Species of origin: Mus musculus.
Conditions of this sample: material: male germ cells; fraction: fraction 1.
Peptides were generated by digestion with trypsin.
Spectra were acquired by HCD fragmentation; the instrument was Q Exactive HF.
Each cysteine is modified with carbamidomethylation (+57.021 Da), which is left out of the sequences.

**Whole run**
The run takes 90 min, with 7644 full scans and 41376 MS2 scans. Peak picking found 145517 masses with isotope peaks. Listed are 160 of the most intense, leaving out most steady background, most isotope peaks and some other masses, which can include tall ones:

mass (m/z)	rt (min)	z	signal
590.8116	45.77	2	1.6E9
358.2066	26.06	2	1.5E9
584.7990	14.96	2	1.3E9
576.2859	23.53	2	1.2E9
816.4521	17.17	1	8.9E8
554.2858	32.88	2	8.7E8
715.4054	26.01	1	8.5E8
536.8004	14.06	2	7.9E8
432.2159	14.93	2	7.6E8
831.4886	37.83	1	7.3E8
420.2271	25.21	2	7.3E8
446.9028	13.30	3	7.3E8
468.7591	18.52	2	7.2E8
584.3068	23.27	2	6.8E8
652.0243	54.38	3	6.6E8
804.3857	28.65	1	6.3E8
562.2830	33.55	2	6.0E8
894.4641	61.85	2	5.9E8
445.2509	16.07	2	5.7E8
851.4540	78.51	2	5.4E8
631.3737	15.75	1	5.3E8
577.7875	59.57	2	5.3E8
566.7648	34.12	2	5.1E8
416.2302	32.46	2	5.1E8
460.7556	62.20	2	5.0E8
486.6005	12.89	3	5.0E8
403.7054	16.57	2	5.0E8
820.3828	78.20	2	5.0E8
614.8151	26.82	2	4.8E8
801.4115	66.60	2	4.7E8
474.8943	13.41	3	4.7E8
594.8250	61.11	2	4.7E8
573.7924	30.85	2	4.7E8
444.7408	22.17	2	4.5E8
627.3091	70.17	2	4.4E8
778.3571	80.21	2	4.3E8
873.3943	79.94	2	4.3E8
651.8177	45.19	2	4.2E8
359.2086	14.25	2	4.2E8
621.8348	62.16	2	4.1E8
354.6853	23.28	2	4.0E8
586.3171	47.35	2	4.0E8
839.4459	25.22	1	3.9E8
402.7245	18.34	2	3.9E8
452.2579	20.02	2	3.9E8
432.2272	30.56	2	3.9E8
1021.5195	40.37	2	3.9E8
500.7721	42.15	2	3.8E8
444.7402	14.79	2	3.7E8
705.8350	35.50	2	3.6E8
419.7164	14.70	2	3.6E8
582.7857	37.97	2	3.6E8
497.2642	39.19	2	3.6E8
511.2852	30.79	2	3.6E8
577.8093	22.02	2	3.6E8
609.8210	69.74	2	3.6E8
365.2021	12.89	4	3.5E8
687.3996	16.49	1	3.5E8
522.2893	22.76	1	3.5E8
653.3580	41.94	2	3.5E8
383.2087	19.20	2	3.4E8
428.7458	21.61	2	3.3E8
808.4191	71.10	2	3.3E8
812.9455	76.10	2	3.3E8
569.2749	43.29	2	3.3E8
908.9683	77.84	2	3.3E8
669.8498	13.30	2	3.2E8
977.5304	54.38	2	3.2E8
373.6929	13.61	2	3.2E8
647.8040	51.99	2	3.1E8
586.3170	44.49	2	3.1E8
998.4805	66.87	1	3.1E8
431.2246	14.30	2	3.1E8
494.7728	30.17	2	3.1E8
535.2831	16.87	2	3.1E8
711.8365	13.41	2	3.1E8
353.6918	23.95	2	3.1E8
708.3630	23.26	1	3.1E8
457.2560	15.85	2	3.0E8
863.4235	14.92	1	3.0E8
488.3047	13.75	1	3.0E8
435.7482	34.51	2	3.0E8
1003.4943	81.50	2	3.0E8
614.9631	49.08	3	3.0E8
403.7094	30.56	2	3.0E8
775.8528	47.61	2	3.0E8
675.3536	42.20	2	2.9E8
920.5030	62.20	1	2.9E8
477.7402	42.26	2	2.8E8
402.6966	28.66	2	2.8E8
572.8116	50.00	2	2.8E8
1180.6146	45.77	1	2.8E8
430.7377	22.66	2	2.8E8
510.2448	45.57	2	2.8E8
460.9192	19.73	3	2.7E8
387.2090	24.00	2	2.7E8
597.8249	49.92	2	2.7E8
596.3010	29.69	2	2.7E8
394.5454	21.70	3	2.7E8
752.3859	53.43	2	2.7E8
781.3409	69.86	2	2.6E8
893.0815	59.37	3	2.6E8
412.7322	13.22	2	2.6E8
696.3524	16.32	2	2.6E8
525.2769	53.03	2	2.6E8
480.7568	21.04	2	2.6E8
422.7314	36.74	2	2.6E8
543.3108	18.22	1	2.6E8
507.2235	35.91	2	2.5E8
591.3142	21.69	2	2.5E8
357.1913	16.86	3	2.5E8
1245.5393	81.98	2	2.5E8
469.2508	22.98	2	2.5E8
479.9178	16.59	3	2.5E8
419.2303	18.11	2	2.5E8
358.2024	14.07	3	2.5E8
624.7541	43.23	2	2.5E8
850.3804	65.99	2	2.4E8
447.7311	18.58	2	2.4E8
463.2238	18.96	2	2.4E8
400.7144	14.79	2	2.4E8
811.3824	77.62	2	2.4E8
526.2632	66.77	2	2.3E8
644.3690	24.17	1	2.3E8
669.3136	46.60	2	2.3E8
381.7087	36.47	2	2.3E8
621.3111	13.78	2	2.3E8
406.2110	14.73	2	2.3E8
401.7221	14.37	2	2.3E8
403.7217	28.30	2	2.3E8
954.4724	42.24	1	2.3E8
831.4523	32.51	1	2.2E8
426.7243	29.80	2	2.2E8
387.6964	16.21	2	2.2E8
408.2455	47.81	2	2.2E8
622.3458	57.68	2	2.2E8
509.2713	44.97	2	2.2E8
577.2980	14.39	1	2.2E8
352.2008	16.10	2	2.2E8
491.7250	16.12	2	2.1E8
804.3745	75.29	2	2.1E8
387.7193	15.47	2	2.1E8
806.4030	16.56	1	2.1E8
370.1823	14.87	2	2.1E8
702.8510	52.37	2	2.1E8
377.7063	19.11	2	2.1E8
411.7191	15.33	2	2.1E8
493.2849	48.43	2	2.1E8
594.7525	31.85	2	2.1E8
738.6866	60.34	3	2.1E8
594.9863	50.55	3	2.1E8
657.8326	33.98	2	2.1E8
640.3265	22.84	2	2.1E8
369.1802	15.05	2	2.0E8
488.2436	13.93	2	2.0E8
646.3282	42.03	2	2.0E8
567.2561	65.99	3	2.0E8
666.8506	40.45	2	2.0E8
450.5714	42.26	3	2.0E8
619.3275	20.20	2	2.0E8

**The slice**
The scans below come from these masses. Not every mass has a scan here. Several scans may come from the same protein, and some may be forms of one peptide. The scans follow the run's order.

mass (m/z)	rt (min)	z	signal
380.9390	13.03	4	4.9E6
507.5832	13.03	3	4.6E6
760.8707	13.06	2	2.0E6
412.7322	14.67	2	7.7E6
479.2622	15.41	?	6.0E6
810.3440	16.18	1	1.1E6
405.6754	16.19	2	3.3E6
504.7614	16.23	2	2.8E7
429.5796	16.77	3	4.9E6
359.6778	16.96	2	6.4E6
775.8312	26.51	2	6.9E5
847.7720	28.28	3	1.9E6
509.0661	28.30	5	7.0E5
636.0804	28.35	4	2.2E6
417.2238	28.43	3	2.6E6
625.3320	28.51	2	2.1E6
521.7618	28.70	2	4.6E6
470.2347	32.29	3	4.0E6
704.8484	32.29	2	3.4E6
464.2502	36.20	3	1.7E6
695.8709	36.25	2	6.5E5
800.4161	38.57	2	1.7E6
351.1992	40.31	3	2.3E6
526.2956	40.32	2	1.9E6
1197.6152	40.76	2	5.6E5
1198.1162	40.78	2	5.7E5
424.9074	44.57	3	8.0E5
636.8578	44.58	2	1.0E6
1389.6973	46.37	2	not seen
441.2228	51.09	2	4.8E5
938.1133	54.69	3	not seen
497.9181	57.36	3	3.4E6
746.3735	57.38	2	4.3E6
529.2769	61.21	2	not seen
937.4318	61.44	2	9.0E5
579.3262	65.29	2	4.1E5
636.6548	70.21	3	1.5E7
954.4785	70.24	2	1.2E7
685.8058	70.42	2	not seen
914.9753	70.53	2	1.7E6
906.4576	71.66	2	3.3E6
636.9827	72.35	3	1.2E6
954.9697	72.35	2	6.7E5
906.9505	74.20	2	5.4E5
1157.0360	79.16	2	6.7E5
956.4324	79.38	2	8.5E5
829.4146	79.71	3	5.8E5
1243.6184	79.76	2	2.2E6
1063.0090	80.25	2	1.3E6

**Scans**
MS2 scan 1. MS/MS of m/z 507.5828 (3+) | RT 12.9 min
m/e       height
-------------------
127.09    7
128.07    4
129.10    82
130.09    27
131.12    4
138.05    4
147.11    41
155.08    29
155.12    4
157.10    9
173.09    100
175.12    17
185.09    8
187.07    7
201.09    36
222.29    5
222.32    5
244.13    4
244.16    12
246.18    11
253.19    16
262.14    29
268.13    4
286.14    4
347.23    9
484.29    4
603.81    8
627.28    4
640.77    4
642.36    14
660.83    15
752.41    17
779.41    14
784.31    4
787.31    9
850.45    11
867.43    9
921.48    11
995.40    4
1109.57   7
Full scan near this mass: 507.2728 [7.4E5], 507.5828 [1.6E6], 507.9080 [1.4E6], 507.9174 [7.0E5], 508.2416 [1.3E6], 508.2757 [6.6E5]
Best candidate: AEGGPSTAAHSAHTVK
Certainty: 99%
Source protein: Deubiquitinating protein VCPIP1 (Vcpip1, Q8CDG3)
Assigned peaks: 127.09 internal GP-CO; 129.10 y1-H2O; 130.09 y1-NH3; 147.11 y1; 155.08 internal GP; 157.10 internal PS-CO; 173.09 a2; 185.09 internal PS; 187.07 internal EG; 201.09 b2; 246.18 y2; 268.13 internal PST-H2O; 286.14 internal PST; 347.23 y3; 484.29 y4; 603.81 y12^2+; 642.36 y6; 660.83 y14^2+; 779.41 y7; 850.45 y8; 921.48 y9; 1109.57 y11

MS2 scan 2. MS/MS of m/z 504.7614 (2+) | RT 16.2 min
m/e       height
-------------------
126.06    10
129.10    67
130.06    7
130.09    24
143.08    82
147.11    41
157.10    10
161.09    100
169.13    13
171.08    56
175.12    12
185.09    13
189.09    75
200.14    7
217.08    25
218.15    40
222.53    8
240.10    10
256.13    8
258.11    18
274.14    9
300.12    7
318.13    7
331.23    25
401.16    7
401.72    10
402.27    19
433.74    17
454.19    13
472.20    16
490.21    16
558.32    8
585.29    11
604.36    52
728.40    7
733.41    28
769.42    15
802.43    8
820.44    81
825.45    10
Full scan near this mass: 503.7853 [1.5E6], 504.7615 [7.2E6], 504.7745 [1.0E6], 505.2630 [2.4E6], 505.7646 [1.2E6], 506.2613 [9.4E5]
Best candidate: STSETTALAK
Certainty: 99%
Source protein: a variant or close relative of MICOS complex subunit Mic60 (Immt, Q8CAQ8)
Assigned peaks: 129.10 y1-H2O; 130.09 y1-NH3; 147.11 y1; 161.09 a2; 171.08 b2-H2O; 189.09 b2; 200.14 y2-H2O; 217.08 internal SE; 218.15 y2; 256.13 internal TTA-H2O; 258.11 b3-H2O; 274.14 internal TTA; 300.12 internal TSE-H2O; 318.13 internal TSE; 331.23 y3; 401.72 y8-H2O^2+; 402.27 y4; 604.36 y6; 733.41 y7; 802.43 y8-H2O; 820.44 y8

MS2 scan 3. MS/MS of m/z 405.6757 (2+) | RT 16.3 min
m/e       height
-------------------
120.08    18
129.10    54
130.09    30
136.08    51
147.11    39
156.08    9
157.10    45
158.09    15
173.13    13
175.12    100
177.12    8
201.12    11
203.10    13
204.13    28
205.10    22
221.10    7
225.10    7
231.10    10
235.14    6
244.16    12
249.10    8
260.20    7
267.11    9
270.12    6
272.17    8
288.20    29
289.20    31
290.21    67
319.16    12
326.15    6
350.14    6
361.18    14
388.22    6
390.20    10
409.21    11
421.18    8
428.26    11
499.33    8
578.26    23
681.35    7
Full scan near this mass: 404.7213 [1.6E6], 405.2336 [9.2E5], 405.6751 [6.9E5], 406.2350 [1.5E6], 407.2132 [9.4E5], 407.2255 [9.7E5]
Best candidate: TMGMADGK
Certainty: 99%
Source protein: Deubiquitinating protein VCPIP1 (Vcpip1, Q8CDG3)
Assigned peaks: 129.10 y1-H2O; 130.09 y1-NH3; 147.11 y1; 204.13 y2; 205.10 a2; 319.16 y3; 390.20 y4; 578.26 y6

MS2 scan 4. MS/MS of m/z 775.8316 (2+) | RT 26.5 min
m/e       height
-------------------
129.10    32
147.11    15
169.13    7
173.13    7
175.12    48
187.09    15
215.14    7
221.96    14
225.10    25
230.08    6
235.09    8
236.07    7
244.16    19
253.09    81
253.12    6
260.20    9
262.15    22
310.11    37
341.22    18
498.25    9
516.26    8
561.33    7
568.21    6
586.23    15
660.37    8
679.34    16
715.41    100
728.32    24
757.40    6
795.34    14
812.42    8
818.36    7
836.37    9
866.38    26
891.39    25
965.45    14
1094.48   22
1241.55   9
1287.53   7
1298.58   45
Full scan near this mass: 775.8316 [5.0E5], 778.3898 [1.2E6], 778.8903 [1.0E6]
Best candidate: DHGFEVACTSSQGR
Certainty: 99%
Source protein: Caspase-9 (Casp9, Q8C3Q9)
Assigned peaks: 175.12 y1; 225.10 a2; 253.09 b2; 310.11 b3; 568.21 b5-H2O; 586.23 b5; 795.34 y7; 866.38 y8; 965.45 y9; 1094.48 y10; 1241.55 y11; 1298.58 y12

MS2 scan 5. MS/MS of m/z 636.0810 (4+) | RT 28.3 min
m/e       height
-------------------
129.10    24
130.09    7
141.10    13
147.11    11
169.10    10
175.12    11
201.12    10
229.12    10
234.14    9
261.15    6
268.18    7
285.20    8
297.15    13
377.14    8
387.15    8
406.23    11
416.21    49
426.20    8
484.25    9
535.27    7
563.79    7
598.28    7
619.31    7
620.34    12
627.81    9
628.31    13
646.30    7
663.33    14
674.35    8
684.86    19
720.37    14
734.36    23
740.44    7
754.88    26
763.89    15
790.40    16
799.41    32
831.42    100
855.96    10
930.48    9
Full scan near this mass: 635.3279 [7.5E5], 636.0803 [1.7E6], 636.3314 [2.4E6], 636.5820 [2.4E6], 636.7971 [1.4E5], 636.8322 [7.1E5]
Best candidate: KRPETKPSSDLEASALPAQETASK
Certainty: 99%
Source protein: a variant or close relative of Protein FAM114A2 (Fam114a2, Q8VE88)
Assigned peaks: 129.10 y1-H2O; 130.09 y1-NH3; 141.10 internal PA-CO; 147.11 y1; 169.10 internal PA; 201.12 internal DL-CO; 229.12 internal DL; 234.14 y2; 268.18 b2-NH3; 285.20 b2; 297.15 internal PAQ; 387.15 internal PSSD; 406.23 y4; 416.21 y8^2+; 426.20 internal PAQE; 484.25 internal RPET; 535.27 y5; 563.79 b10^2+; 598.28 internal PAQETA; 620.34 b11^2+; 646.30 y6-NH3; 663.33 y6; 684.86 b12^2+; 720.37 b13^2+; 734.36 y7; 740.44 b6; 754.88 b14-H2O^2+; 763.89 b14^2+; 790.40 b15-H2O^2+; 799.41 b15^2+; 831.42 y8; 855.96 b16^2+

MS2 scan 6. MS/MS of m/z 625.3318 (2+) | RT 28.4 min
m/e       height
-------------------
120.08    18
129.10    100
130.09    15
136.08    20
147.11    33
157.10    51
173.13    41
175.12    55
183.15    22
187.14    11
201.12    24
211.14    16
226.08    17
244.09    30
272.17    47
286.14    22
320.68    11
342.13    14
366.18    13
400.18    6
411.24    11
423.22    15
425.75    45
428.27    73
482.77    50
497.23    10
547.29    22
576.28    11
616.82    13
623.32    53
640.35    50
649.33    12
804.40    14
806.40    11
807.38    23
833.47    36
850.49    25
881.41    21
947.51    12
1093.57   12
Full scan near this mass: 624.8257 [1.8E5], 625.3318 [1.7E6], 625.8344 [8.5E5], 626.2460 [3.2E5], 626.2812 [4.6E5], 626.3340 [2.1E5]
Best candidate: GVENPLPDRPR
Certainty: 99%
Source protein: Serine/threonine-protein kinase PLK1 (Plk1, Q07832)
Assigned peaks: 129.10 a2; 157.10 b2; 175.12 y1; 183.15 internal PL-CO; 211.14 internal PL; 226.08 internal EN-H2O; 244.09 internal EN; 272.17 y2; 286.14 b3; 320.68 y5^2+; 400.18 b4; 411.24 y3-NH3; 423.22 internal PLPD; 425.75 y7^2+; 428.27 y3; 482.77 y8^2+; 497.23 b5; 547.29 y9^2+; 616.82 precursor-NH3^2+; 623.32 y5-NH3; 640.35 y5; 833.47 y7-NH3; 850.49 y7; 947.51 y8-NH3; 1093.57 y9

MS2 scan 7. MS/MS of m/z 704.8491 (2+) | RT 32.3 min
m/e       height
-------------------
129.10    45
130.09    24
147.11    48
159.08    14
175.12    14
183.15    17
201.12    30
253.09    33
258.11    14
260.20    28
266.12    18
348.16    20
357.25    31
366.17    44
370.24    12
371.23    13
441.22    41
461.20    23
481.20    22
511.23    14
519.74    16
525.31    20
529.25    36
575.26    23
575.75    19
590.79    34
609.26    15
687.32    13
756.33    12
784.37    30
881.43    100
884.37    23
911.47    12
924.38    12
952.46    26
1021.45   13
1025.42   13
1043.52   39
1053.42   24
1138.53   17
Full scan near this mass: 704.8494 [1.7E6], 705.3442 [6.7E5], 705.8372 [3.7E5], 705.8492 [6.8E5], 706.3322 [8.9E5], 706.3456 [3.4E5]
Best candidate: DLHDQFQHQLK
Certainty: 99%
Source protein: Vacuolar protein sorting-associated protein 11 homolog (Vps11, Q91W86)
Assigned peaks: 129.10 y1-H2O; 130.09 y1-NH3; 147.11 y1; 201.12 a2; 253.09 internal HD; 260.20 y2; 266.12 internal QH; 348.16 b3-H2O; 366.17 b3; 370.24 y3-H2O; 481.20 b4; 511.23 b8^2+; 525.31 y4; 575.26 b9^2+; 590.79 y9^2+; 609.26 b5; 756.33 b6; 911.47 y7-NH3; 1021.45 b8; 1043.52 y8

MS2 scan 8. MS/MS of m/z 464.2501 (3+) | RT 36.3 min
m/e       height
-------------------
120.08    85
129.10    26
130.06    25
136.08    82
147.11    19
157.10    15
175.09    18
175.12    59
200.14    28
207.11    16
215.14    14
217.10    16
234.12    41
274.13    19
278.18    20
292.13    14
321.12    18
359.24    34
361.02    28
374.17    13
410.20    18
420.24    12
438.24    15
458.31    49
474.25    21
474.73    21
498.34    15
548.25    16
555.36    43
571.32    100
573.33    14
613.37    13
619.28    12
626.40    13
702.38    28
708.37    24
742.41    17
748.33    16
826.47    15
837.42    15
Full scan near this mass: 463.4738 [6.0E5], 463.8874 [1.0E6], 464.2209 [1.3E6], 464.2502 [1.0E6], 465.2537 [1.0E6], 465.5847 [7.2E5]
Best candidate: QEAVHAEAPGLLR
Certainty: 90%
Source protein: Myotubularin-related protein 12 (Mtmr12, Q80TA6)
Assigned peaks: 175.12 y1; 274.13 b5-H2O^2+; 278.18 y5^2+; 374.17 b7-H2O^2+; 410.20 b4-H2O; 458.31 y4; 548.25 b5-NH3; 555.36 y5; 619.28 b6-NH3; 626.40 y6; 748.33 b7-NH3; 826.47 y8
Further peaks fit a co-eluting peptide: NFYQEHPDLAR, charge 3, m/z 463.89; its peaks: 359.24 y3; 571.32 y5; 708.37 y6; 837.42 y7

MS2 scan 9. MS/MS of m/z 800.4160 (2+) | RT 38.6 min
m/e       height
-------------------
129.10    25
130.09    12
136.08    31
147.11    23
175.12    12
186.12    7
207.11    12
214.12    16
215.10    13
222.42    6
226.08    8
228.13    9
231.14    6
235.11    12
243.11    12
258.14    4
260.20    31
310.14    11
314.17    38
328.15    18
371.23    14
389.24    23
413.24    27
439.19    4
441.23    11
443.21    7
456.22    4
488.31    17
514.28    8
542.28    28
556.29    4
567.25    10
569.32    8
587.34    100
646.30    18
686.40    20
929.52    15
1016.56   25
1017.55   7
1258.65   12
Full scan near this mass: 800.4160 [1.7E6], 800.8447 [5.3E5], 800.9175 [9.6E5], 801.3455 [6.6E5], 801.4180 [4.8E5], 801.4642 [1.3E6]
Best candidate: GGVQNQSGSVVPTEIK
Certainty: 99%
Source protein: Transcription factor 12 (Tcf12, Q61286)
Assigned peaks: 129.10 y1-H2O; 130.09 y1-NH3; 147.11 y1; 186.12 a3; 214.12 b3; 228.13 internal VQ; 243.11 internal QN; 260.20 y2; 310.14 internal PTE-H2O; 328.15 internal PTE; 371.23 y3-H2O; 389.24 y3; 439.19 b5-NH3; 441.23 internal PTEI; 456.22 b5; 567.25 b6-NH3; 569.32 y5-H2O; 587.34 y5; 686.40 y6; 929.52 y9; 1016.56 y10; 1258.65 y12

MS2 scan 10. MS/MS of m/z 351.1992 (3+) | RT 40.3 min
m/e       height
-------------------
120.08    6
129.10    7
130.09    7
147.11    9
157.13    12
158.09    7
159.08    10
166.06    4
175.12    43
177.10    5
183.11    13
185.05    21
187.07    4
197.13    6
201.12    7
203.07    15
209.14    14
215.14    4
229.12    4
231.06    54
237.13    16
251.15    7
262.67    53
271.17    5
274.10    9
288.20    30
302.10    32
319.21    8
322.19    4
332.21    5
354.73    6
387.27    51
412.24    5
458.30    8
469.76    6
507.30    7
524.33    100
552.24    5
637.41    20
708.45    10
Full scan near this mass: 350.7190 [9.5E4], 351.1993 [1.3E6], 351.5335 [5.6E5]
Best candidate: LDDAIHVLR
Certainty: 99%
Source protein: Transcription factor 12 (Tcf12, Q61286) (or a close relative)
Assigned peaks: 158.09 y1-NH3; 159.08 internal DA-CO; 175.12 y1; 187.07 internal DA; 201.12 a2; 203.07 internal DD-CO; 209.14 internal HV-CO; 229.12 b2; 231.06 internal DD; 237.13 internal HV; 251.15 internal IH; 262.67 y4^2+; 271.17 y2-NH3; 288.20 y2; 302.10 internal DDA; 319.21 y5^2+; 322.19 internal AIH; 354.73 y6^2+; 387.27 y3; 412.24 y7^2+; 469.76 y8^2+; 507.30 y4-NH3; 524.33 y4; 637.41 y5; 708.45 y6

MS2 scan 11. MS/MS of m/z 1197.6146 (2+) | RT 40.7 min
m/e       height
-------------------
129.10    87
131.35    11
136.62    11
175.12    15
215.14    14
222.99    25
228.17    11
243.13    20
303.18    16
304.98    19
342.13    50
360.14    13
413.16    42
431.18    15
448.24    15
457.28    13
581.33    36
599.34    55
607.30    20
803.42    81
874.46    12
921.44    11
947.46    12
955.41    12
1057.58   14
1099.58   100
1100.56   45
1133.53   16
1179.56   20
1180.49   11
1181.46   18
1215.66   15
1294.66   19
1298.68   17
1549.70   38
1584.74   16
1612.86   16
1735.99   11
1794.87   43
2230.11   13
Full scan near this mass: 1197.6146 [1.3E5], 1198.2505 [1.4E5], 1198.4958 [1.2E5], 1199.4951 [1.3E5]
Best candidate: ELVKEPLGNDGAAPGAAPVSGSAASK as its M+1 isotope
Certainty: 90%
Source protein: Vacuolar protein sorting-associated protein 11 homolog (Vps11, Q91W86)
Assigned peaks: 129.10 y1-H2O; 215.14 a2; 228.17 internal VK; 243.13 b2; 581.33 b5-H2O; 599.34 b5; 607.30 y7; 803.42 y9; 874.46 y10; 1099.58 y13; 1294.66 b13; 1298.68 y16; 1584.74 y19; 1794.87 y21; 2230.11 b25-NH3

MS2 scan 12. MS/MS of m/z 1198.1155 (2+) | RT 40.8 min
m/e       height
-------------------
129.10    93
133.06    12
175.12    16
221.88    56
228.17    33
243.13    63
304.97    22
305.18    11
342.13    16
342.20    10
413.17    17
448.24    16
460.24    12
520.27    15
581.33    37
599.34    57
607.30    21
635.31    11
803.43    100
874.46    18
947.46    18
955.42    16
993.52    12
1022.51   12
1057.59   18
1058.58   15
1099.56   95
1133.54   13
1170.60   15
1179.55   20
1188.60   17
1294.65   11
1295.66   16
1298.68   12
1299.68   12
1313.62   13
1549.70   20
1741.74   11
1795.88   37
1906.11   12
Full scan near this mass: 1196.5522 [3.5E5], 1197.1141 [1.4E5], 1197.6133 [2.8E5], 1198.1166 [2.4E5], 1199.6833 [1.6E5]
Best candidate: ELVKEPLGNDGAAPGAAPVSGSAASK as its M+2 isotope
Certainty: 90%
Source protein: Vacuolar protein sorting-associated protein 11 homolog (Vps11, Q91W86)
Assigned peaks: 129.10 y1-H2O; 228.17 internal VK; 243.13 b2; 305.18 y3; 342.20 b3; 520.27 y6; 581.33 b5-H2O; 599.34 b5; 607.30 y7; 803.43 y9; 874.46 y10; 1099.56 y13; 1170.60 y14; 1188.60 precursor-NH3^2+; 1294.65 b13; 1295.66 b13 iso1; 1298.68 y16; 1299.68 y16 iso1

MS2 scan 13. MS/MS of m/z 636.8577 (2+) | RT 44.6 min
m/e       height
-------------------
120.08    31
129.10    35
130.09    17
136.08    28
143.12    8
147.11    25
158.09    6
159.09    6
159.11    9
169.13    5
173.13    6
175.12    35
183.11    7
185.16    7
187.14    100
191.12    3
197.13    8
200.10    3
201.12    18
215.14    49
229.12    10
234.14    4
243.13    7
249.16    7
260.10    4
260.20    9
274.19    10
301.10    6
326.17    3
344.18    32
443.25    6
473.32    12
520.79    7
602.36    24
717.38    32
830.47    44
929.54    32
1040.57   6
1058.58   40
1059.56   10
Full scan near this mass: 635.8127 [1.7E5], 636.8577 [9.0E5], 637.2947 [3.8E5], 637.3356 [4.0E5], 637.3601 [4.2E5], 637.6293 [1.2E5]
Best candidate: TLEVIDEGLKR
Certainty: 99%
Source protein: Histidine protein methyltransferase 1 homolog (Mettl18, Q9CZ09)
Assigned peaks: 158.09 y1-NH3; 175.12 y1; 187.14 a2; 197.13 b2-H2O; 201.12 internal EV-CO; 215.14 b2; 229.12 internal EV; 243.13 internal LE; 326.17 b3-H2O; 344.18 b3; 443.25 b4; 473.32 y4; 520.79 y9-H2O^2+; 602.36 y5; 717.38 y6; 830.47 y7; 929.54 y8; 1040.57 y9-H2O; 1058.58 y9

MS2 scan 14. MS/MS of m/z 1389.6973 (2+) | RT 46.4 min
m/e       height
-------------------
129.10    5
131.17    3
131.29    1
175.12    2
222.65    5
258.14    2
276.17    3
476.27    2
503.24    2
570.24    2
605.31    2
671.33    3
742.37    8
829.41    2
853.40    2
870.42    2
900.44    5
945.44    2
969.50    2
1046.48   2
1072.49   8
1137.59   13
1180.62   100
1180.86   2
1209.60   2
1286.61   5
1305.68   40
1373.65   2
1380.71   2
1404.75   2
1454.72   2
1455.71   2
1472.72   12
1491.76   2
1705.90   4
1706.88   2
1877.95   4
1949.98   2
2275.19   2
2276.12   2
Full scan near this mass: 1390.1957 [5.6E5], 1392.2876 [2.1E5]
Best candidate: TKGDTPASAAGDTLSVPAPAVQHEDTIK as its M+1 isotope
Certainty: 99%
Source protein: a variant or close relative of MICOS complex subunit Mic60 (Immt, Q8CAQ8)
Assigned peaks: 129.10 y1-H2O; 476.27 y4; 503.24 b5; 605.31 y5; 671.33 b7; 742.37 y6; 829.41 b9; 853.40 y7-NH3; 870.42 y7; 900.44 b10; 969.50 y8; 1072.49 b12; 1137.59 y10; 1286.61 b14; 1305.68 y12; 1373.65 b15; 1380.71 precursor-NH3^2+; 1404.75 y13; 1454.72 b16-H2O; 1455.71 b16-NH3; 1472.72 b16; 1491.76 y14; 1705.90 y16; 1877.95 y18; 2275.19 y23

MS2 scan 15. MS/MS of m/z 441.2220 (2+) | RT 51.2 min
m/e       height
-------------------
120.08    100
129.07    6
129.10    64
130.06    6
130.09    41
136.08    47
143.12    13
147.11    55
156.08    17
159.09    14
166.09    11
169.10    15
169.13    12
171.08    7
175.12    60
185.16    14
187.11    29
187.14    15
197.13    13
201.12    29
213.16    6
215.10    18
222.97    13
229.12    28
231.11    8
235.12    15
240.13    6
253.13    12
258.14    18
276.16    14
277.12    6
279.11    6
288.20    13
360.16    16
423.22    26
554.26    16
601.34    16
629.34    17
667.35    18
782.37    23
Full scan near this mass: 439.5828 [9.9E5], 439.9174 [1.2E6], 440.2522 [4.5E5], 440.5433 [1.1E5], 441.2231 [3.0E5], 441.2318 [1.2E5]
Best candidate: VDLMFEK
Certainty: 99%
Source protein: Histone-lysine N-methyltransferase SETDB2 (Setdb2, Q8C267)
Assigned peaks: 120.08 imm(F); 129.10 y1-H2O; 130.09 y1-NH3; 147.11 y1; 187.11 a2; 201.12 internal DL-CO; 215.10 b2; 229.12 internal DL; 258.14 y2-H2O; 276.16 y2; 277.12 internal FE; 279.11 internal MF; 360.16 internal DLM; 423.22 y3; 554.26 y4; 667.35 y5; 782.37 y6

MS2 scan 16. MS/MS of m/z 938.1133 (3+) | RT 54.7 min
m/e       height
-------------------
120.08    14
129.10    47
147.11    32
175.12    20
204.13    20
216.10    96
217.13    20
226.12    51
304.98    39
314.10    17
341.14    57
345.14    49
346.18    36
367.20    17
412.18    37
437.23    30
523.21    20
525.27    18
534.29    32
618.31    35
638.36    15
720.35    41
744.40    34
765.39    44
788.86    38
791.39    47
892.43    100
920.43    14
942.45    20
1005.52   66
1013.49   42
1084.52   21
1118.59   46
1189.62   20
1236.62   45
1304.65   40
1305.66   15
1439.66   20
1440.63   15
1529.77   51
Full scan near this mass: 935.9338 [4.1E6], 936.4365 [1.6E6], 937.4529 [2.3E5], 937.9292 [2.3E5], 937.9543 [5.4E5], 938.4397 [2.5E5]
Best candidate: EDSVSLN[+0.9840]GNHSVLSSTVAASNTELNHK as its M+1 isotope
Certainty: 45%
Alternative assignments: EDSVSLNGN[+0.9840]HSVLSSTVAASNTELNHK as its M+1 isotope 10%
Source protein: Transcription factor 12 (Tcf12, Q61286), if the peptide is right
Assigned peaks, assuming the first: 129.10 y1-H2O; 147.11 y1; 314.10 b3-H2O; 942.45 y8; 1013.49 y9; 1084.52 y10; 1440.63 b14

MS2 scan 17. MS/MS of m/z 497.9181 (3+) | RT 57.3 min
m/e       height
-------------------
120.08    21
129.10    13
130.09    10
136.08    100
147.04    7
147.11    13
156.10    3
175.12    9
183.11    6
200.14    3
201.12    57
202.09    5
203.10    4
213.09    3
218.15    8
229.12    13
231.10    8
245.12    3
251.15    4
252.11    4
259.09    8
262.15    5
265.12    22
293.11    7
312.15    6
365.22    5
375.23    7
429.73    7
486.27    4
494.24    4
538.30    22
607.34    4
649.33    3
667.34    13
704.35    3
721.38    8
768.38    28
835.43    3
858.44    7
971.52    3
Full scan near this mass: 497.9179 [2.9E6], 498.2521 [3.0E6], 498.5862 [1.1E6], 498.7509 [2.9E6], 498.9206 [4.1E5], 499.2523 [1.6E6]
Best candidate: YEEVLHNLEFAK
Certainty: 99%
Source protein: Caprin-2 (Caprin2, Q05A80)
Assigned peaks: 120.08 imm(F); 129.10 y1-H2O; 130.09 y1-NH3; 136.08 imm(Y); 147.11 y1; 183.11 y3^2+; 200.14 y2-H2O; 201.12 y2-NH3; 218.15 y2; 231.10 internal EE-CO; 251.15 internal LH; 252.11 internal HN; 259.09 internal EE; 265.12 a2; 293.11 b2; 429.73 y7^2+; 486.27 y8^2+; 607.34 y5; 721.38 y6; 858.44 y7; 971.52 y8
Further peaks fit a co-eluting peptide: DLTEYLSR, charge 2, m/z 498.75; its peaks: 175.12 y1; 229.12 b2; 262.15 y2; 375.23 y3; 538.30 y4; 667.34 y5; 768.38 y6

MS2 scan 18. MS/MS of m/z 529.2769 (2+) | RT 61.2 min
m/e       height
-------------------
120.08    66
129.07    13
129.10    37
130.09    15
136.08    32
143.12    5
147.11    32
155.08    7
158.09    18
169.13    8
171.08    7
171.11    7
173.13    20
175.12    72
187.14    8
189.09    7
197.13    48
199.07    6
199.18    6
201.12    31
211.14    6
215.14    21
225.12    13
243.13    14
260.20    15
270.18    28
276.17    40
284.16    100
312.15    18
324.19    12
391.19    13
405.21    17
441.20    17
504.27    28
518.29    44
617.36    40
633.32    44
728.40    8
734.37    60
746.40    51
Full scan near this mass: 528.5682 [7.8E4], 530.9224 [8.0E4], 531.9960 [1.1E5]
Best candidate: [-17.0265]-QLVTDLETR
Certainty: 99%
Source protein: Caspase-9 (Casp9, Q8C3Q9)
Assigned peaks: 158.09 y1-NH3; 175.12 y1; 197.13 a2; 225.12 b2; 276.17 y2; 324.19 b3; 405.21 y3; 518.29 y4; 633.32 y5; 734.37 y6

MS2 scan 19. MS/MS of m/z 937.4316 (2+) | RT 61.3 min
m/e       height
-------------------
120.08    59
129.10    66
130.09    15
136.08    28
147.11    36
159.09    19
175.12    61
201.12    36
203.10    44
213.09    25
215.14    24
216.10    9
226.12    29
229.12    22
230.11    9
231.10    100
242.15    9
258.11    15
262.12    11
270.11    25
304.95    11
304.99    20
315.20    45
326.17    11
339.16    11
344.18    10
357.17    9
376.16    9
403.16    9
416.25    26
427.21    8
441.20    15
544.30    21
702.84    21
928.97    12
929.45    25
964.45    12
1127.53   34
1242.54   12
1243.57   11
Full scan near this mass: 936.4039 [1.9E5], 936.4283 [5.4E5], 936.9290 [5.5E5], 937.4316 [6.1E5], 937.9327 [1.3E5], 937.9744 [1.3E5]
Best candidate: TELTWDYGYEAGATPAK as its M+1 isotope
Certainty: 99%
Source protein: Histone-lysine N-methyltransferase SETDB2 (Setdb2, Q8C267)
Assigned peaks: 129.10 y1-H2O; 130.09 y1-NH3; 136.08 imm(Y); 147.11 y1; 159.09 imm(W); 201.12 y2-NH3; 203.10 a2; 213.09 b2-H2O; 215.14 internal LT; 230.11 internal GAT; 231.10 b2; 258.11 internal EAG; 315.20 y3; 326.17 b3-H2O; 344.18 b3; 403.16 internal TWD; 416.25 y4; 427.21 b4-H2O; 544.30 y6; 1127.53 y11; 1242.54 y12

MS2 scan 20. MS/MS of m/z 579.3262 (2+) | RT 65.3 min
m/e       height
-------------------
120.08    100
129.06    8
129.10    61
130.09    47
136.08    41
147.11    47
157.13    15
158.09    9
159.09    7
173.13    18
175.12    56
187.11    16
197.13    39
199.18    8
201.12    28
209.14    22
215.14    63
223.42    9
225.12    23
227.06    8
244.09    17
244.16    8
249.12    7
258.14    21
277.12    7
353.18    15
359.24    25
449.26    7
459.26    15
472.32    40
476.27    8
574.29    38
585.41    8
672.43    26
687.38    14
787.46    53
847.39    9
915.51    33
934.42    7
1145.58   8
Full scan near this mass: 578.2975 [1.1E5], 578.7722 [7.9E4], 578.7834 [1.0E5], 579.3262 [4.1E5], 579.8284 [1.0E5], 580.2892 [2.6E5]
Best candidate: ELQDSILALR
Certainty: 99%
Source protein: Codanin-1 (Cdan1, Q8CC12)
Assigned peaks: 158.09 y1-NH3; 175.12 y1; 215.14 a2; 225.12 b2-H2O; 353.18 b3-H2O; 359.24 y3; 449.26 y8-H2O^2+; 472.32 y4; 585.41 y5; 672.43 y6; 787.46 y7; 915.51 y8

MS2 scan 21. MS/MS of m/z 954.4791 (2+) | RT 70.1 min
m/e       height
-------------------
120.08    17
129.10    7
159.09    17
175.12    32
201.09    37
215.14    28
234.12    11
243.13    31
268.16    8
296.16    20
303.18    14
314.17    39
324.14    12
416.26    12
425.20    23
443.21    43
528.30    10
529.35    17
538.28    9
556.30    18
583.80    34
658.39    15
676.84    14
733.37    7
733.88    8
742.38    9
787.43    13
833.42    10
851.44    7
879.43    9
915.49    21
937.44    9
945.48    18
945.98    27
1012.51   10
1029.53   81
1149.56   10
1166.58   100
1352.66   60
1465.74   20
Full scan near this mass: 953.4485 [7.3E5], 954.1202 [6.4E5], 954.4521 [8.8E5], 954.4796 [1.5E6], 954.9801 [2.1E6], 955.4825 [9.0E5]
Best candidate: ELAELWHNQEELLQR
Certainty: 99%
Source protein: Enhancer of mRNA-decapping protein 4 (Edc4, Q3UJB9)
Assigned peaks: 159.09 imm(W); 175.12 y1; 201.09 internal AE; 215.14 a2; 243.13 b2; 296.16 b3-H2O; 303.18 y2; 314.17 b3; 324.14 internal WH; 416.26 y3; 425.20 b4-H2O; 443.21 b4; 528.30 a5; 529.35 y4; 538.28 b5-H2O; 556.30 b5; 583.80 y9^2+; 658.39 y5; 676.84 y10^2+; 733.37 y11^2+; 733.88 y11^2+ iso1; 787.43 y6; 833.42 y13^2+; 851.44 a7; 879.43 b7; 915.49 y7; 945.48 precursor-H2O^2+; 945.98 precursor-NH3^2+; 1029.53 y8; 1149.56 y9-NH3; 1166.58 y9; 1352.66 y10; 1465.74 y11

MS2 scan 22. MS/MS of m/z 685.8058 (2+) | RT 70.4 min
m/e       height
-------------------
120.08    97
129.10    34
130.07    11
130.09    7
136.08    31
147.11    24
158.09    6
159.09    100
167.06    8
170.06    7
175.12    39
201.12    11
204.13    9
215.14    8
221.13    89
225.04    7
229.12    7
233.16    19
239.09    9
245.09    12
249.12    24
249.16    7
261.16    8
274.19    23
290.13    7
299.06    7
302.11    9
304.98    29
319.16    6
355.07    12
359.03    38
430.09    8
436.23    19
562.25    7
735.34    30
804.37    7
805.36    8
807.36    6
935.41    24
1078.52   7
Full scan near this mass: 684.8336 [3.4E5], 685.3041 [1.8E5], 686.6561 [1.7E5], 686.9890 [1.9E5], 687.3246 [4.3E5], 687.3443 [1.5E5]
Best candidate: TFWMELQDDGK as its M+1 isotope
Certainty: 99%
Source protein: Histone-lysine N-methyltransferase SETDB2 (Setdb2, Q8C267)
Assigned peaks: 120.08 imm(F); 129.10 y1-H2O; 130.09 y1-NH3; 147.11 y1; 159.09 imm(W); 204.13 y2; 221.13 a2; 249.12 b2; 319.16 y3; 562.25 y5; 804.37 y7; 935.41 y8

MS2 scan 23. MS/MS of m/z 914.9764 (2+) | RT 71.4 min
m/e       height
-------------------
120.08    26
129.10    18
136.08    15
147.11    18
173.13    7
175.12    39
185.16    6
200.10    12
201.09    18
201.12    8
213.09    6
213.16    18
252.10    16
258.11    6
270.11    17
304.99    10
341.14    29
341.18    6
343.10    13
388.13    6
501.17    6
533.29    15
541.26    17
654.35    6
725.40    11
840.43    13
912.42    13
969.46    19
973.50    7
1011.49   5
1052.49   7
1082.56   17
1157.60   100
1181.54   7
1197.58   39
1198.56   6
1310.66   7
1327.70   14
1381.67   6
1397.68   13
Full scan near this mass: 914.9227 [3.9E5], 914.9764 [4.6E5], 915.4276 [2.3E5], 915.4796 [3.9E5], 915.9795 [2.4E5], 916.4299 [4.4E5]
Best candidate: AETSLGIPSPTEISAEVK
Certainty: 90%
Source protein: Protein FAM114A2 (Fam114a2, Q8VE88)
Assigned peaks: 129.10 y1-H2O; 147.11 y1; 201.09 b2; 533.29 y5; 541.26 b6-H2O; 654.35 b7-H2O; 973.50 y9; 1157.60 y11; 1310.66 y13-NH3; 1327.70 y13

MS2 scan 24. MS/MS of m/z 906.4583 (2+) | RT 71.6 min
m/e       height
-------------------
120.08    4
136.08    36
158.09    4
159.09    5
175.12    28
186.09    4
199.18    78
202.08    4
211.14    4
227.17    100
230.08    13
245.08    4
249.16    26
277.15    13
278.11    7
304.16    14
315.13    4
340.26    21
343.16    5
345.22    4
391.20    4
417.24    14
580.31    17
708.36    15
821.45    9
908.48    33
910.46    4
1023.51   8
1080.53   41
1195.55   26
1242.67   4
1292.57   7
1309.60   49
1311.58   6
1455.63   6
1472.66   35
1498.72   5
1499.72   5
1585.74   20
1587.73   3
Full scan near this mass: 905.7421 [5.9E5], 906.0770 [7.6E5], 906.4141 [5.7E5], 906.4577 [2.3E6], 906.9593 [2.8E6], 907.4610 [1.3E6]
Best candidate: LILYNDGDSLQYIER
Certainty: 99%
Source protein: Serine/threonine-protein kinase PLK1 (Plk1, Q07832)
Assigned peaks: 136.08 imm(Y); 158.09 y1-NH3; 175.12 y1; 199.18 a2; 202.08 internal ND-CO; 227.17 b2; 230.08 internal ND; 249.16 internal LY-CO; 277.15 internal LY; 278.11 internal YN; 304.16 y2; 340.26 b3; 391.20 internal LYN; 417.24 y3; 580.31 y4; 708.36 y5; 821.45 y6; 908.48 y7; 1023.51 y8; 1080.53 y9; 1195.55 y10; 1292.57 y11-NH3; 1309.60 y11; 1455.63 y12-NH3; 1472.66 y12; 1585.74 y13

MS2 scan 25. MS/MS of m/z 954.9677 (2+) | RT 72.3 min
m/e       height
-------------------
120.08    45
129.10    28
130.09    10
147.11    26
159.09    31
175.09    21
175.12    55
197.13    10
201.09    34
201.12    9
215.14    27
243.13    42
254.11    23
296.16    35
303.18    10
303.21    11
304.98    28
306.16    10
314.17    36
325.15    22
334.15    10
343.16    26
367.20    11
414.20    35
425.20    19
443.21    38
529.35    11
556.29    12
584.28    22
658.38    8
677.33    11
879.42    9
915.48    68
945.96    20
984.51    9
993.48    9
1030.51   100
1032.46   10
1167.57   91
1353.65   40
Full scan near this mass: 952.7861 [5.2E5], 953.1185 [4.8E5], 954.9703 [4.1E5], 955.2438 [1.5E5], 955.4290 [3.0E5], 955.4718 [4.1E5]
Compared with scan 21, this peptide measures about 0.98 Da heavier. Shared peaks include scan 21's b4, b5, b7, y1, y2, y4, y5 and y7. Shifted by that mass, divided by the ion's charge: scan 21's y8 to 1030.51, y9 to 1167.57, y9^2+ to 584.28, y10 to 1353.65, y10^2+ to 677.33.
Best candidate: ELAELWHN[+0.9840]QEELLQR
Certainty: 99%
Source protein: Enhancer of mRNA-decapping protein 4 (Edc4, Q3UJB9)
Assigned peaks: 159.09 imm(W); 175.12 y1; 201.09 internal AE; 215.14 a2; 243.13 b2; 296.16 b3-H2O; 303.18 y2; 314.17 b3; 425.20 b4-H2O; 443.21 b4; 529.35 y4; 556.29 b5; 584.28 y9^2+; 658.38 y5; 677.33 y10^2+; 879.42 b7; 915.48 y7; 945.96 precursor-H2O^2+; 1030.51 y8; 1167.57 y9; 1353.65 y10

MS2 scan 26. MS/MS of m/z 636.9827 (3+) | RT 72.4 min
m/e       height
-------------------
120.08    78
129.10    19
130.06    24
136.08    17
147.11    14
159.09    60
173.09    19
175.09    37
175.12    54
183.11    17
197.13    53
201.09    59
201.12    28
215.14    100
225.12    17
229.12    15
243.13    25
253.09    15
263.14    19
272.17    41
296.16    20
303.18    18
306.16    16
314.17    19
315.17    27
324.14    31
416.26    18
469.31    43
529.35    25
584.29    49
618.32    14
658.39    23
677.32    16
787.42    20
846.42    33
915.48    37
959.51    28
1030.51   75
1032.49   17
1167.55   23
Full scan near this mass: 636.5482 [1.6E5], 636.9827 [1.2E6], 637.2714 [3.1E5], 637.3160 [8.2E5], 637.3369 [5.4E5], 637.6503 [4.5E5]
The same neutral mass as scan 25, at another charge and at about the same time. Shared peaks include that scan's y1, y2, y4, y5, y7, y8, y9^2+ and y10^2+.
Best candidate: ELAELWHN[+0.9840]QEELLQR
Certainty: 99%
Source protein: Enhancer of mRNA-decapping protein 4 (Edc4, Q3UJB9)
Assigned peaks: 159.09 imm(W); 173.09 internal AE-CO; 175.12 y1; 201.09 internal AE; 215.14 a2; 225.12 b2-H2O; 243.13 b2; 253.09 internal HN[+0.9840]; 296.16 b3-H2O; 303.18 y2; 314.17 b3; 324.14 internal WH; 416.26 y3; 529.35 y4; 584.29 y9^2+; 658.39 y5; 677.32 y10^2+; 787.42 y6; 915.48 y7; 1030.51 y8

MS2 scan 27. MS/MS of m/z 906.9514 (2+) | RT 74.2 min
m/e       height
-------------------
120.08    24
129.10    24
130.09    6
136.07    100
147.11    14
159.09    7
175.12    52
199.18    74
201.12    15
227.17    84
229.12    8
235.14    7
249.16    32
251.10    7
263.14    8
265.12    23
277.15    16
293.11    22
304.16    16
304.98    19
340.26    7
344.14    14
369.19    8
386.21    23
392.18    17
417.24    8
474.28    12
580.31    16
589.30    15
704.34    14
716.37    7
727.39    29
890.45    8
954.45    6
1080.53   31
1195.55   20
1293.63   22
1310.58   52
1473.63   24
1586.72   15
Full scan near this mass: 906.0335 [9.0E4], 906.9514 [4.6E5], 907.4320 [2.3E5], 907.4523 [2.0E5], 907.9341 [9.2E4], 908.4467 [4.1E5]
Against scan 24, the neutral mass is about 0.99 Da heavier. Shared peaks include scan 24's b2, b3, y1, y2, y3, y4, y9 and y10. Moved by the same mass: scan 24's y11 to 1310.58, y12 to 1473.63, y13 to 1586.72.
Best candidate: LILYN[+0.9840]DGDSLQYIER
Certainty: 99%
Source protein: Serine/threonine-protein kinase PLK1 (Plk1, Q07832)
Assigned peaks: 136.07 imm(Y); 175.12 y1; 199.18 a2; 201.12 internal SL; 227.17 b2; 249.16 internal LY-CO; 277.15 internal LY; 304.16 y2; 340.26 b3; 392.18 internal LYN[+0.9840]; 417.24 y3; 580.31 y4; 1080.53 y9; 1195.55 y10; 1310.58 y11; 1473.63 y12; 1586.72 y13

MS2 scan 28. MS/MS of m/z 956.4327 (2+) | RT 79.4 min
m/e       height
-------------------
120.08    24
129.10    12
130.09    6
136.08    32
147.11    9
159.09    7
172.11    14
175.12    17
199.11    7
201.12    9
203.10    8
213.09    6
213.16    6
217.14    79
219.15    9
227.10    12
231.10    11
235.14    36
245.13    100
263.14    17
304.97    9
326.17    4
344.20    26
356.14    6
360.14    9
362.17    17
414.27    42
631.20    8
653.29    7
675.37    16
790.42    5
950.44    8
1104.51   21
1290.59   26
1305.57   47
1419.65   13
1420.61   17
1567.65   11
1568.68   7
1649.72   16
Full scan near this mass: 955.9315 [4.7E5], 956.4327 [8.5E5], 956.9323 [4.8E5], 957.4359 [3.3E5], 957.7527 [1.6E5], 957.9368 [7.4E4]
Best candidate: MLVFDPEECDGGFPGLK as its M+1 isotope
Certainty: 99%
Source protein: Kinesin-like protein KIF18B (Kif18b, Q6PFD6)
Assigned peaks: 120.08 imm(F); 129.10 y1-H2O; 130.09 y1-NH3; 147.11 y1; 199.11 internal PE-CO; 213.09 internal DP; 213.16 internal LV; 217.14 a2; 227.10 internal PE; 245.13 b2; 344.20 b3; 356.14 internal PEE; 362.17 internal VFD; 414.27 y4; 631.20 internal PEECD; 653.29 y12^2+; 675.37 y7; 790.42 y8; 950.44 y9; 1305.57 y12; 1420.61 y13; 1567.65 y14; 1649.72 y15-NH3

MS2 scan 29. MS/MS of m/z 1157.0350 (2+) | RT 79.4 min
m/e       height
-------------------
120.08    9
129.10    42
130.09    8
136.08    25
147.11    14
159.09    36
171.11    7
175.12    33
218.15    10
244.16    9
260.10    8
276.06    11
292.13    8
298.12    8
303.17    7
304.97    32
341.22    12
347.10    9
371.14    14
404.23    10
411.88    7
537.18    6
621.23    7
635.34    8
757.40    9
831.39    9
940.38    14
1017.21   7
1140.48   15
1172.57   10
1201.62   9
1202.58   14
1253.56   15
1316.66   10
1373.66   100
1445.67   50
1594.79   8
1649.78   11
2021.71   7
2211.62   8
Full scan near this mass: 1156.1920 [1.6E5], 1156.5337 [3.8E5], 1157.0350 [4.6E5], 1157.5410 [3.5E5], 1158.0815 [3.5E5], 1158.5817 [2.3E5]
Best candidate: KVCDNTLDIIAEYDEEWAK as its M+1 isotope
Certainty: 90%
Source protein: Kinesin-associated protein 3 (Kifap3, P70188)
Assigned peaks: 129.10 y1-H2O; 130.09 y1-NH3; 136.08 imm(Y); 147.11 y1; 159.09 imm(W); 218.15 y2; 404.23 y3; 537.18 internal EYDE; 831.39 b7; 1140.48 y9; 1253.56 y10

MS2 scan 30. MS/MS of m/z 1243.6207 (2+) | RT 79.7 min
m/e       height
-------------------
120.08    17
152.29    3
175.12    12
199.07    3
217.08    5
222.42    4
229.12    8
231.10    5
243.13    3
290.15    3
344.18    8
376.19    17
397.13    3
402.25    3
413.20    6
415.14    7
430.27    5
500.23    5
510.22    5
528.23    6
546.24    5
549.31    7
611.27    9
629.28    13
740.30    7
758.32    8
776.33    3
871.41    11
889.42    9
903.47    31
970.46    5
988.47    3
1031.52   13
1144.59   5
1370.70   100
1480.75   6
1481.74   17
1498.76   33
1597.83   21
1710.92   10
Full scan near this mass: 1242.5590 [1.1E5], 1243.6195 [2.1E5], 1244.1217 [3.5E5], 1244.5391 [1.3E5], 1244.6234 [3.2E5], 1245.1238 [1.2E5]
Best candidate: ESESLTELVQPEIQPQEFLNR
Certainty: 99%
Source protein: Caprin-2 (Caprin2, Q05A80)
Assigned peaks: 120.08 imm(F); 175.12 y1; 199.07 b2-H2O; 217.08 b2; 231.10 internal TE; 243.13 internal EL; 344.18 internal LTE; 402.25 y3; 415.14 b4-H2O; 528.23 b5-H2O; 546.24 b5; 549.31 y4; 629.28 b6-H2O; 758.32 b7-H2O; 776.33 b7; 871.41 b8-H2O; 889.42 b8; 903.47 y7; 970.46 b9-H2O; 988.47 b9; 1031.52 y8; 1144.59 y9; 1370.70 y11; 1480.75 y12-H2O; 1481.74 y12-NH3; 1498.76 y12; 1597.83 y13; 1710.92 y14

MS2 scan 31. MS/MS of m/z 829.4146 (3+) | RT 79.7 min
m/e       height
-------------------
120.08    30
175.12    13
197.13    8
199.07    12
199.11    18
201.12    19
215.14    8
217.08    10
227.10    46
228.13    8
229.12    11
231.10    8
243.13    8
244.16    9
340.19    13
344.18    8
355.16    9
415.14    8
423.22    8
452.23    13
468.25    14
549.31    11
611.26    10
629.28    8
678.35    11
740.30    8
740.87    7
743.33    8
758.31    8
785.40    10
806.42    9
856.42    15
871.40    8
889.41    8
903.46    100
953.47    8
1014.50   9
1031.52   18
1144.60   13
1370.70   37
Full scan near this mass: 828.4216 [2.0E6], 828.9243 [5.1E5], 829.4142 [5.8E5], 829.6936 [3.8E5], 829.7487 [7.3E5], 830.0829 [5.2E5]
The same neutral mass as scan 30, in a different charge state and at about the same time. The peaks in common include scan 30's b2, b8, y1, y4, y7, y8, y9 and y11.
Best candidate: ESESLTELVQPEIQPQEFLNR
Certainty: 99%
Source protein: Caprin-2 (Caprin2, Q05A80)
Assigned peaks: 120.08 imm(F); 175.12 y1; 197.13 internal LT-H2O; 199.07 b2-H2O; 199.11 internal PE-CO; 201.12 internal SL; 215.14 internal LT; 217.08 b2; 227.10 internal PE; 228.13 internal VQ; 231.10 internal TE; 243.13 internal EL; 340.19 internal PEI; 344.18 internal LTE; 355.16 internal QPE; 415.14 b4-H2O; 452.23 y7^2+; 468.25 internal QPEI; 549.31 y4; 629.28 b6-H2O; 678.35 y5; 740.87 y12-H2O^2+; 758.31 b7-H2O; 806.42 y6; 871.40 b8-H2O; 889.41 b8; 903.46 y7; 1014.50 y8-NH3; 1031.52 y8; 1144.60 y9; 1370.70 y11

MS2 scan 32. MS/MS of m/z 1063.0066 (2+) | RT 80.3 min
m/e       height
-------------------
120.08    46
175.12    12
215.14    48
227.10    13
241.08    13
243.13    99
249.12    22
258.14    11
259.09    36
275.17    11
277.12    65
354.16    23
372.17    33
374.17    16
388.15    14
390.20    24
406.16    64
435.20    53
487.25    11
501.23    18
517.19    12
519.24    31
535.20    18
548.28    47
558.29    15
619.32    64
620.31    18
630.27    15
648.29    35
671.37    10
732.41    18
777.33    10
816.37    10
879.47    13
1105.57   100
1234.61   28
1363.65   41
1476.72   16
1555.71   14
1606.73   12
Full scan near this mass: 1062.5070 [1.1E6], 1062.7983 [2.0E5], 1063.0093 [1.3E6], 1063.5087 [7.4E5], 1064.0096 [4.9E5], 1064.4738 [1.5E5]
Best candidate: LEFEEIEEPEFIALCQK as its M+1 isotope
Certainty: 99%
Source protein: Retinoblastoma-associated protein (Rb1, P13405)
Assigned peaks: 120.08 imm(F); 215.14 a2; 227.10 internal EP; 241.08 internal EE-H2O; 243.13 b2; 249.12 internal EF-CO; 258.14 y2-NH3; 259.09 internal EE; 275.17 y2; 277.12 internal EF; 354.16 internal EEI-H2O; 372.17 internal EEI; 374.17 internal PEF; 388.15 internal EFE-H2O; 390.20 b3; 406.16 internal EFE; 435.20 y3; 487.25 internal PEFI; 519.24 b4; 535.20 internal EFEE; 548.28 y4; 558.29 internal PEFIA; 619.32 y5; 630.27 b5-H2O; 648.29 b5; 671.37 internal PEFIAL; 879.47 y7; 1105.57 y9; 1234.61 y10; 1363.65 y11; 1476.72 y12

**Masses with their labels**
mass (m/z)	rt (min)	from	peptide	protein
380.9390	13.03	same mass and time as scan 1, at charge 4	AEGGPSTAAHSAHTVK	Vcpip1
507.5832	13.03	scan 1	AEGGPSTAAHSAHTVK	Vcpip1
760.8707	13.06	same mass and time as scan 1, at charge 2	AEGGPSTAAHSAHTVK	Vcpip1
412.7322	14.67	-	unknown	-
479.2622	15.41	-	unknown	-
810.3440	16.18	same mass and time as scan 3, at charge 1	TMGMADGK	Vcpip1
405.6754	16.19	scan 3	TMGMADGK	Vcpip1
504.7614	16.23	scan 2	STSETTALAK	a variant or close relative of Immt
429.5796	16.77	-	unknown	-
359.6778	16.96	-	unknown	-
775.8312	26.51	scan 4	DHGFEVACTSSQGR	Casp9
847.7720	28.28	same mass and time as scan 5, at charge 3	KRPETKPSSDLEASALPAQETASK	a variant or close relative of Fam114a2
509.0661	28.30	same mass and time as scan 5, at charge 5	KRPETKPSSDLEASALPAQETASK	a variant or close relative of Fam114a2
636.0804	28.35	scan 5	KRPETKPSSDLEASALPAQETASK	a variant or close relative of Fam114a2
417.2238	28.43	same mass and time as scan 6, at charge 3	GVENPLPDRPR	Plk1
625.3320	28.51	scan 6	GVENPLPDRPR	Plk1
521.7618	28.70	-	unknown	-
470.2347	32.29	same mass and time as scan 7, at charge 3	DLHDQFQHQLK	Vps11
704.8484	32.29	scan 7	DLHDQFQHQLK	Vps11
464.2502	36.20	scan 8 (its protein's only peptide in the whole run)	QEAVHAEAPGLLR	Mtmr12 (rests on one peptide)
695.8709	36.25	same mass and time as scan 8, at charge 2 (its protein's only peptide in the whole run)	QEAVHAEAPGLLR	Mtmr12 (rests on one peptide)
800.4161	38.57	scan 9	GGVQNQSGSVVPTEIK	Tcf12
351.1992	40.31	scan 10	LDDAIHVLR	Tcf12 (or a close relative)
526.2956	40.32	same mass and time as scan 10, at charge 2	LDDAIHVLR	Tcf12 (or a close relative)
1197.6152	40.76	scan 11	ELVKEPLGNDGAAPGAAPVSGSAASK as its M+1 isotope	Vps11
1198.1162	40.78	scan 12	ELVKEPLGNDGAAPGAAPVSGSAASK as its M+2 isotope	Vps11
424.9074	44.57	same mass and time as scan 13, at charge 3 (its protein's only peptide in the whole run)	TLEVIDEGLKR	Mettl18 (rests on one peptide)
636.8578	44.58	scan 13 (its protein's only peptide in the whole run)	TLEVIDEGLKR	Mettl18 (rests on one peptide)
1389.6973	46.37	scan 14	TKGDTPASAAGDTLSVPAPAVQHEDTIK as its M+1 isotope	a variant or close relative of Immt
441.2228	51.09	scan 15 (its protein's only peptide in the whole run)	VDLMFEK	Setdb2 (rests on one peptide)
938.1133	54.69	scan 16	EDSVSLN[+0.9840]GNHSVLSSTVAASNTELNHK as its M+1 isotope (only a guess)	Tcf12, if the peptide is right
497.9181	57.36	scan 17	YEEVLHNLEFAK	Caprin2
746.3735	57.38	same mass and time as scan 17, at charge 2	YEEVLHNLEFAK	Caprin2
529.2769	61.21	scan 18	[-17.0265]-QLVTDLETR	Casp9
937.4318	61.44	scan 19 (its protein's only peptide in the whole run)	TELTWDYGYEAGATPAK as its M+1 isotope	Setdb2 (rests on one peptide)
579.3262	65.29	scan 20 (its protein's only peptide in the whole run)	ELQDSILALR	Cdan1 (rests on one peptide)
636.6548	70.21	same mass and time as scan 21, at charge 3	ELAELWHNQEELLQR	Edc4
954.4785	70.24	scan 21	ELAELWHNQEELLQR	Edc4
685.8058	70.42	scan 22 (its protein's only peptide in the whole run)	TFWMELQDDGK as its M+1 isotope	Setdb2 (rests on one peptide)
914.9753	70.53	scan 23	AETSLGIPSPTEISAEVK	Fam114a2
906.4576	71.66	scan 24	LILYNDGDSLQYIER	Plk1
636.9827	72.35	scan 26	ELAELWHN[+0.9840]QEELLQR	Edc4
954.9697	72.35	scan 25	ELAELWHN[+0.9840]QEELLQR	Edc4
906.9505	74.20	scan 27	LILYN[+0.9840]DGDSLQYIER	Plk1
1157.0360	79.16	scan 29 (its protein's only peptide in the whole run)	KVCDNTLDIIAEYDEEWAK as its M+1 isotope	Kifap3 (rests on one peptide)
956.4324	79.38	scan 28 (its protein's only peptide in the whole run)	MLVFDPEECDGGFPGLK as its M+1 isotope	Kif18b (rests on one peptide)
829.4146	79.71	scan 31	ESESLTELVQPEIQPQEFLNR	Caprin2
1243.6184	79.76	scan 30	ESESLTELVQPEIQPQEFLNR	Caprin2
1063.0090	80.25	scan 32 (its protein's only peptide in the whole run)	LEFEEIEEPEFIALCQK as its M+1 isotope	Rb1 (rests on one peptide)

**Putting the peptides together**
- Scans 1 and 3: 2 peptides of Deubiquitinating protein VCPIP1 (Vcpip1, Q8CDG3). These scans cover residues 854-869 and 930-937 of its 1220 residues.
- Scans 2 and 14: 2 peptides of MICOS complex subunit Mic60 (Immt, Q8CAQ8) or of its close relatives.
- Scans 4 and 18: 2 peptides of Caspase-9 (Casp9, Q8C3Q9). These scans cover residues 57-65 and 331-344 of its 454 residues.
- Scans 5 and 23: 2 peptides of Protein FAM114A2 (Fam114a2, Q8VE88) or of its close relatives.
- Scans 6, 24 and 27: 2 peptides of Serine/threonine-protein kinase PLK1 (Plk1, Q07832). These scans cover residues 346-356 and 442-456 of its 603 residues.
- Scans 7, 11 and 12: 2 peptides of Vacuolar protein sorting-associated protein 11 homolog (Vps11, Q91W86). These scans cover residues 16-41 and 879-889 of its 941 residues.
- Scans 9 and 10: 2 peptides of Transcription factor 12 (Tcf12, Q61286). These scans cover residues 431-439 and 528-543 of its 706 residues. 1 of the peptides could also come from a close relative. Scan 16 may belong here too.
- Scans 15, 19 and 22: 3 peptides of Histone-lysine N-methyltransferase SETDB2 (Setdb2, Q8C267). These scans cover residues 10-27 and 681-697 of its 713 residues.
- Scans 17, 30 and 31: 2 peptides of Caprin-2 (Caprin2, Q05A80). These scans cover residues 86-97 and 267-287 of its 1031 residues.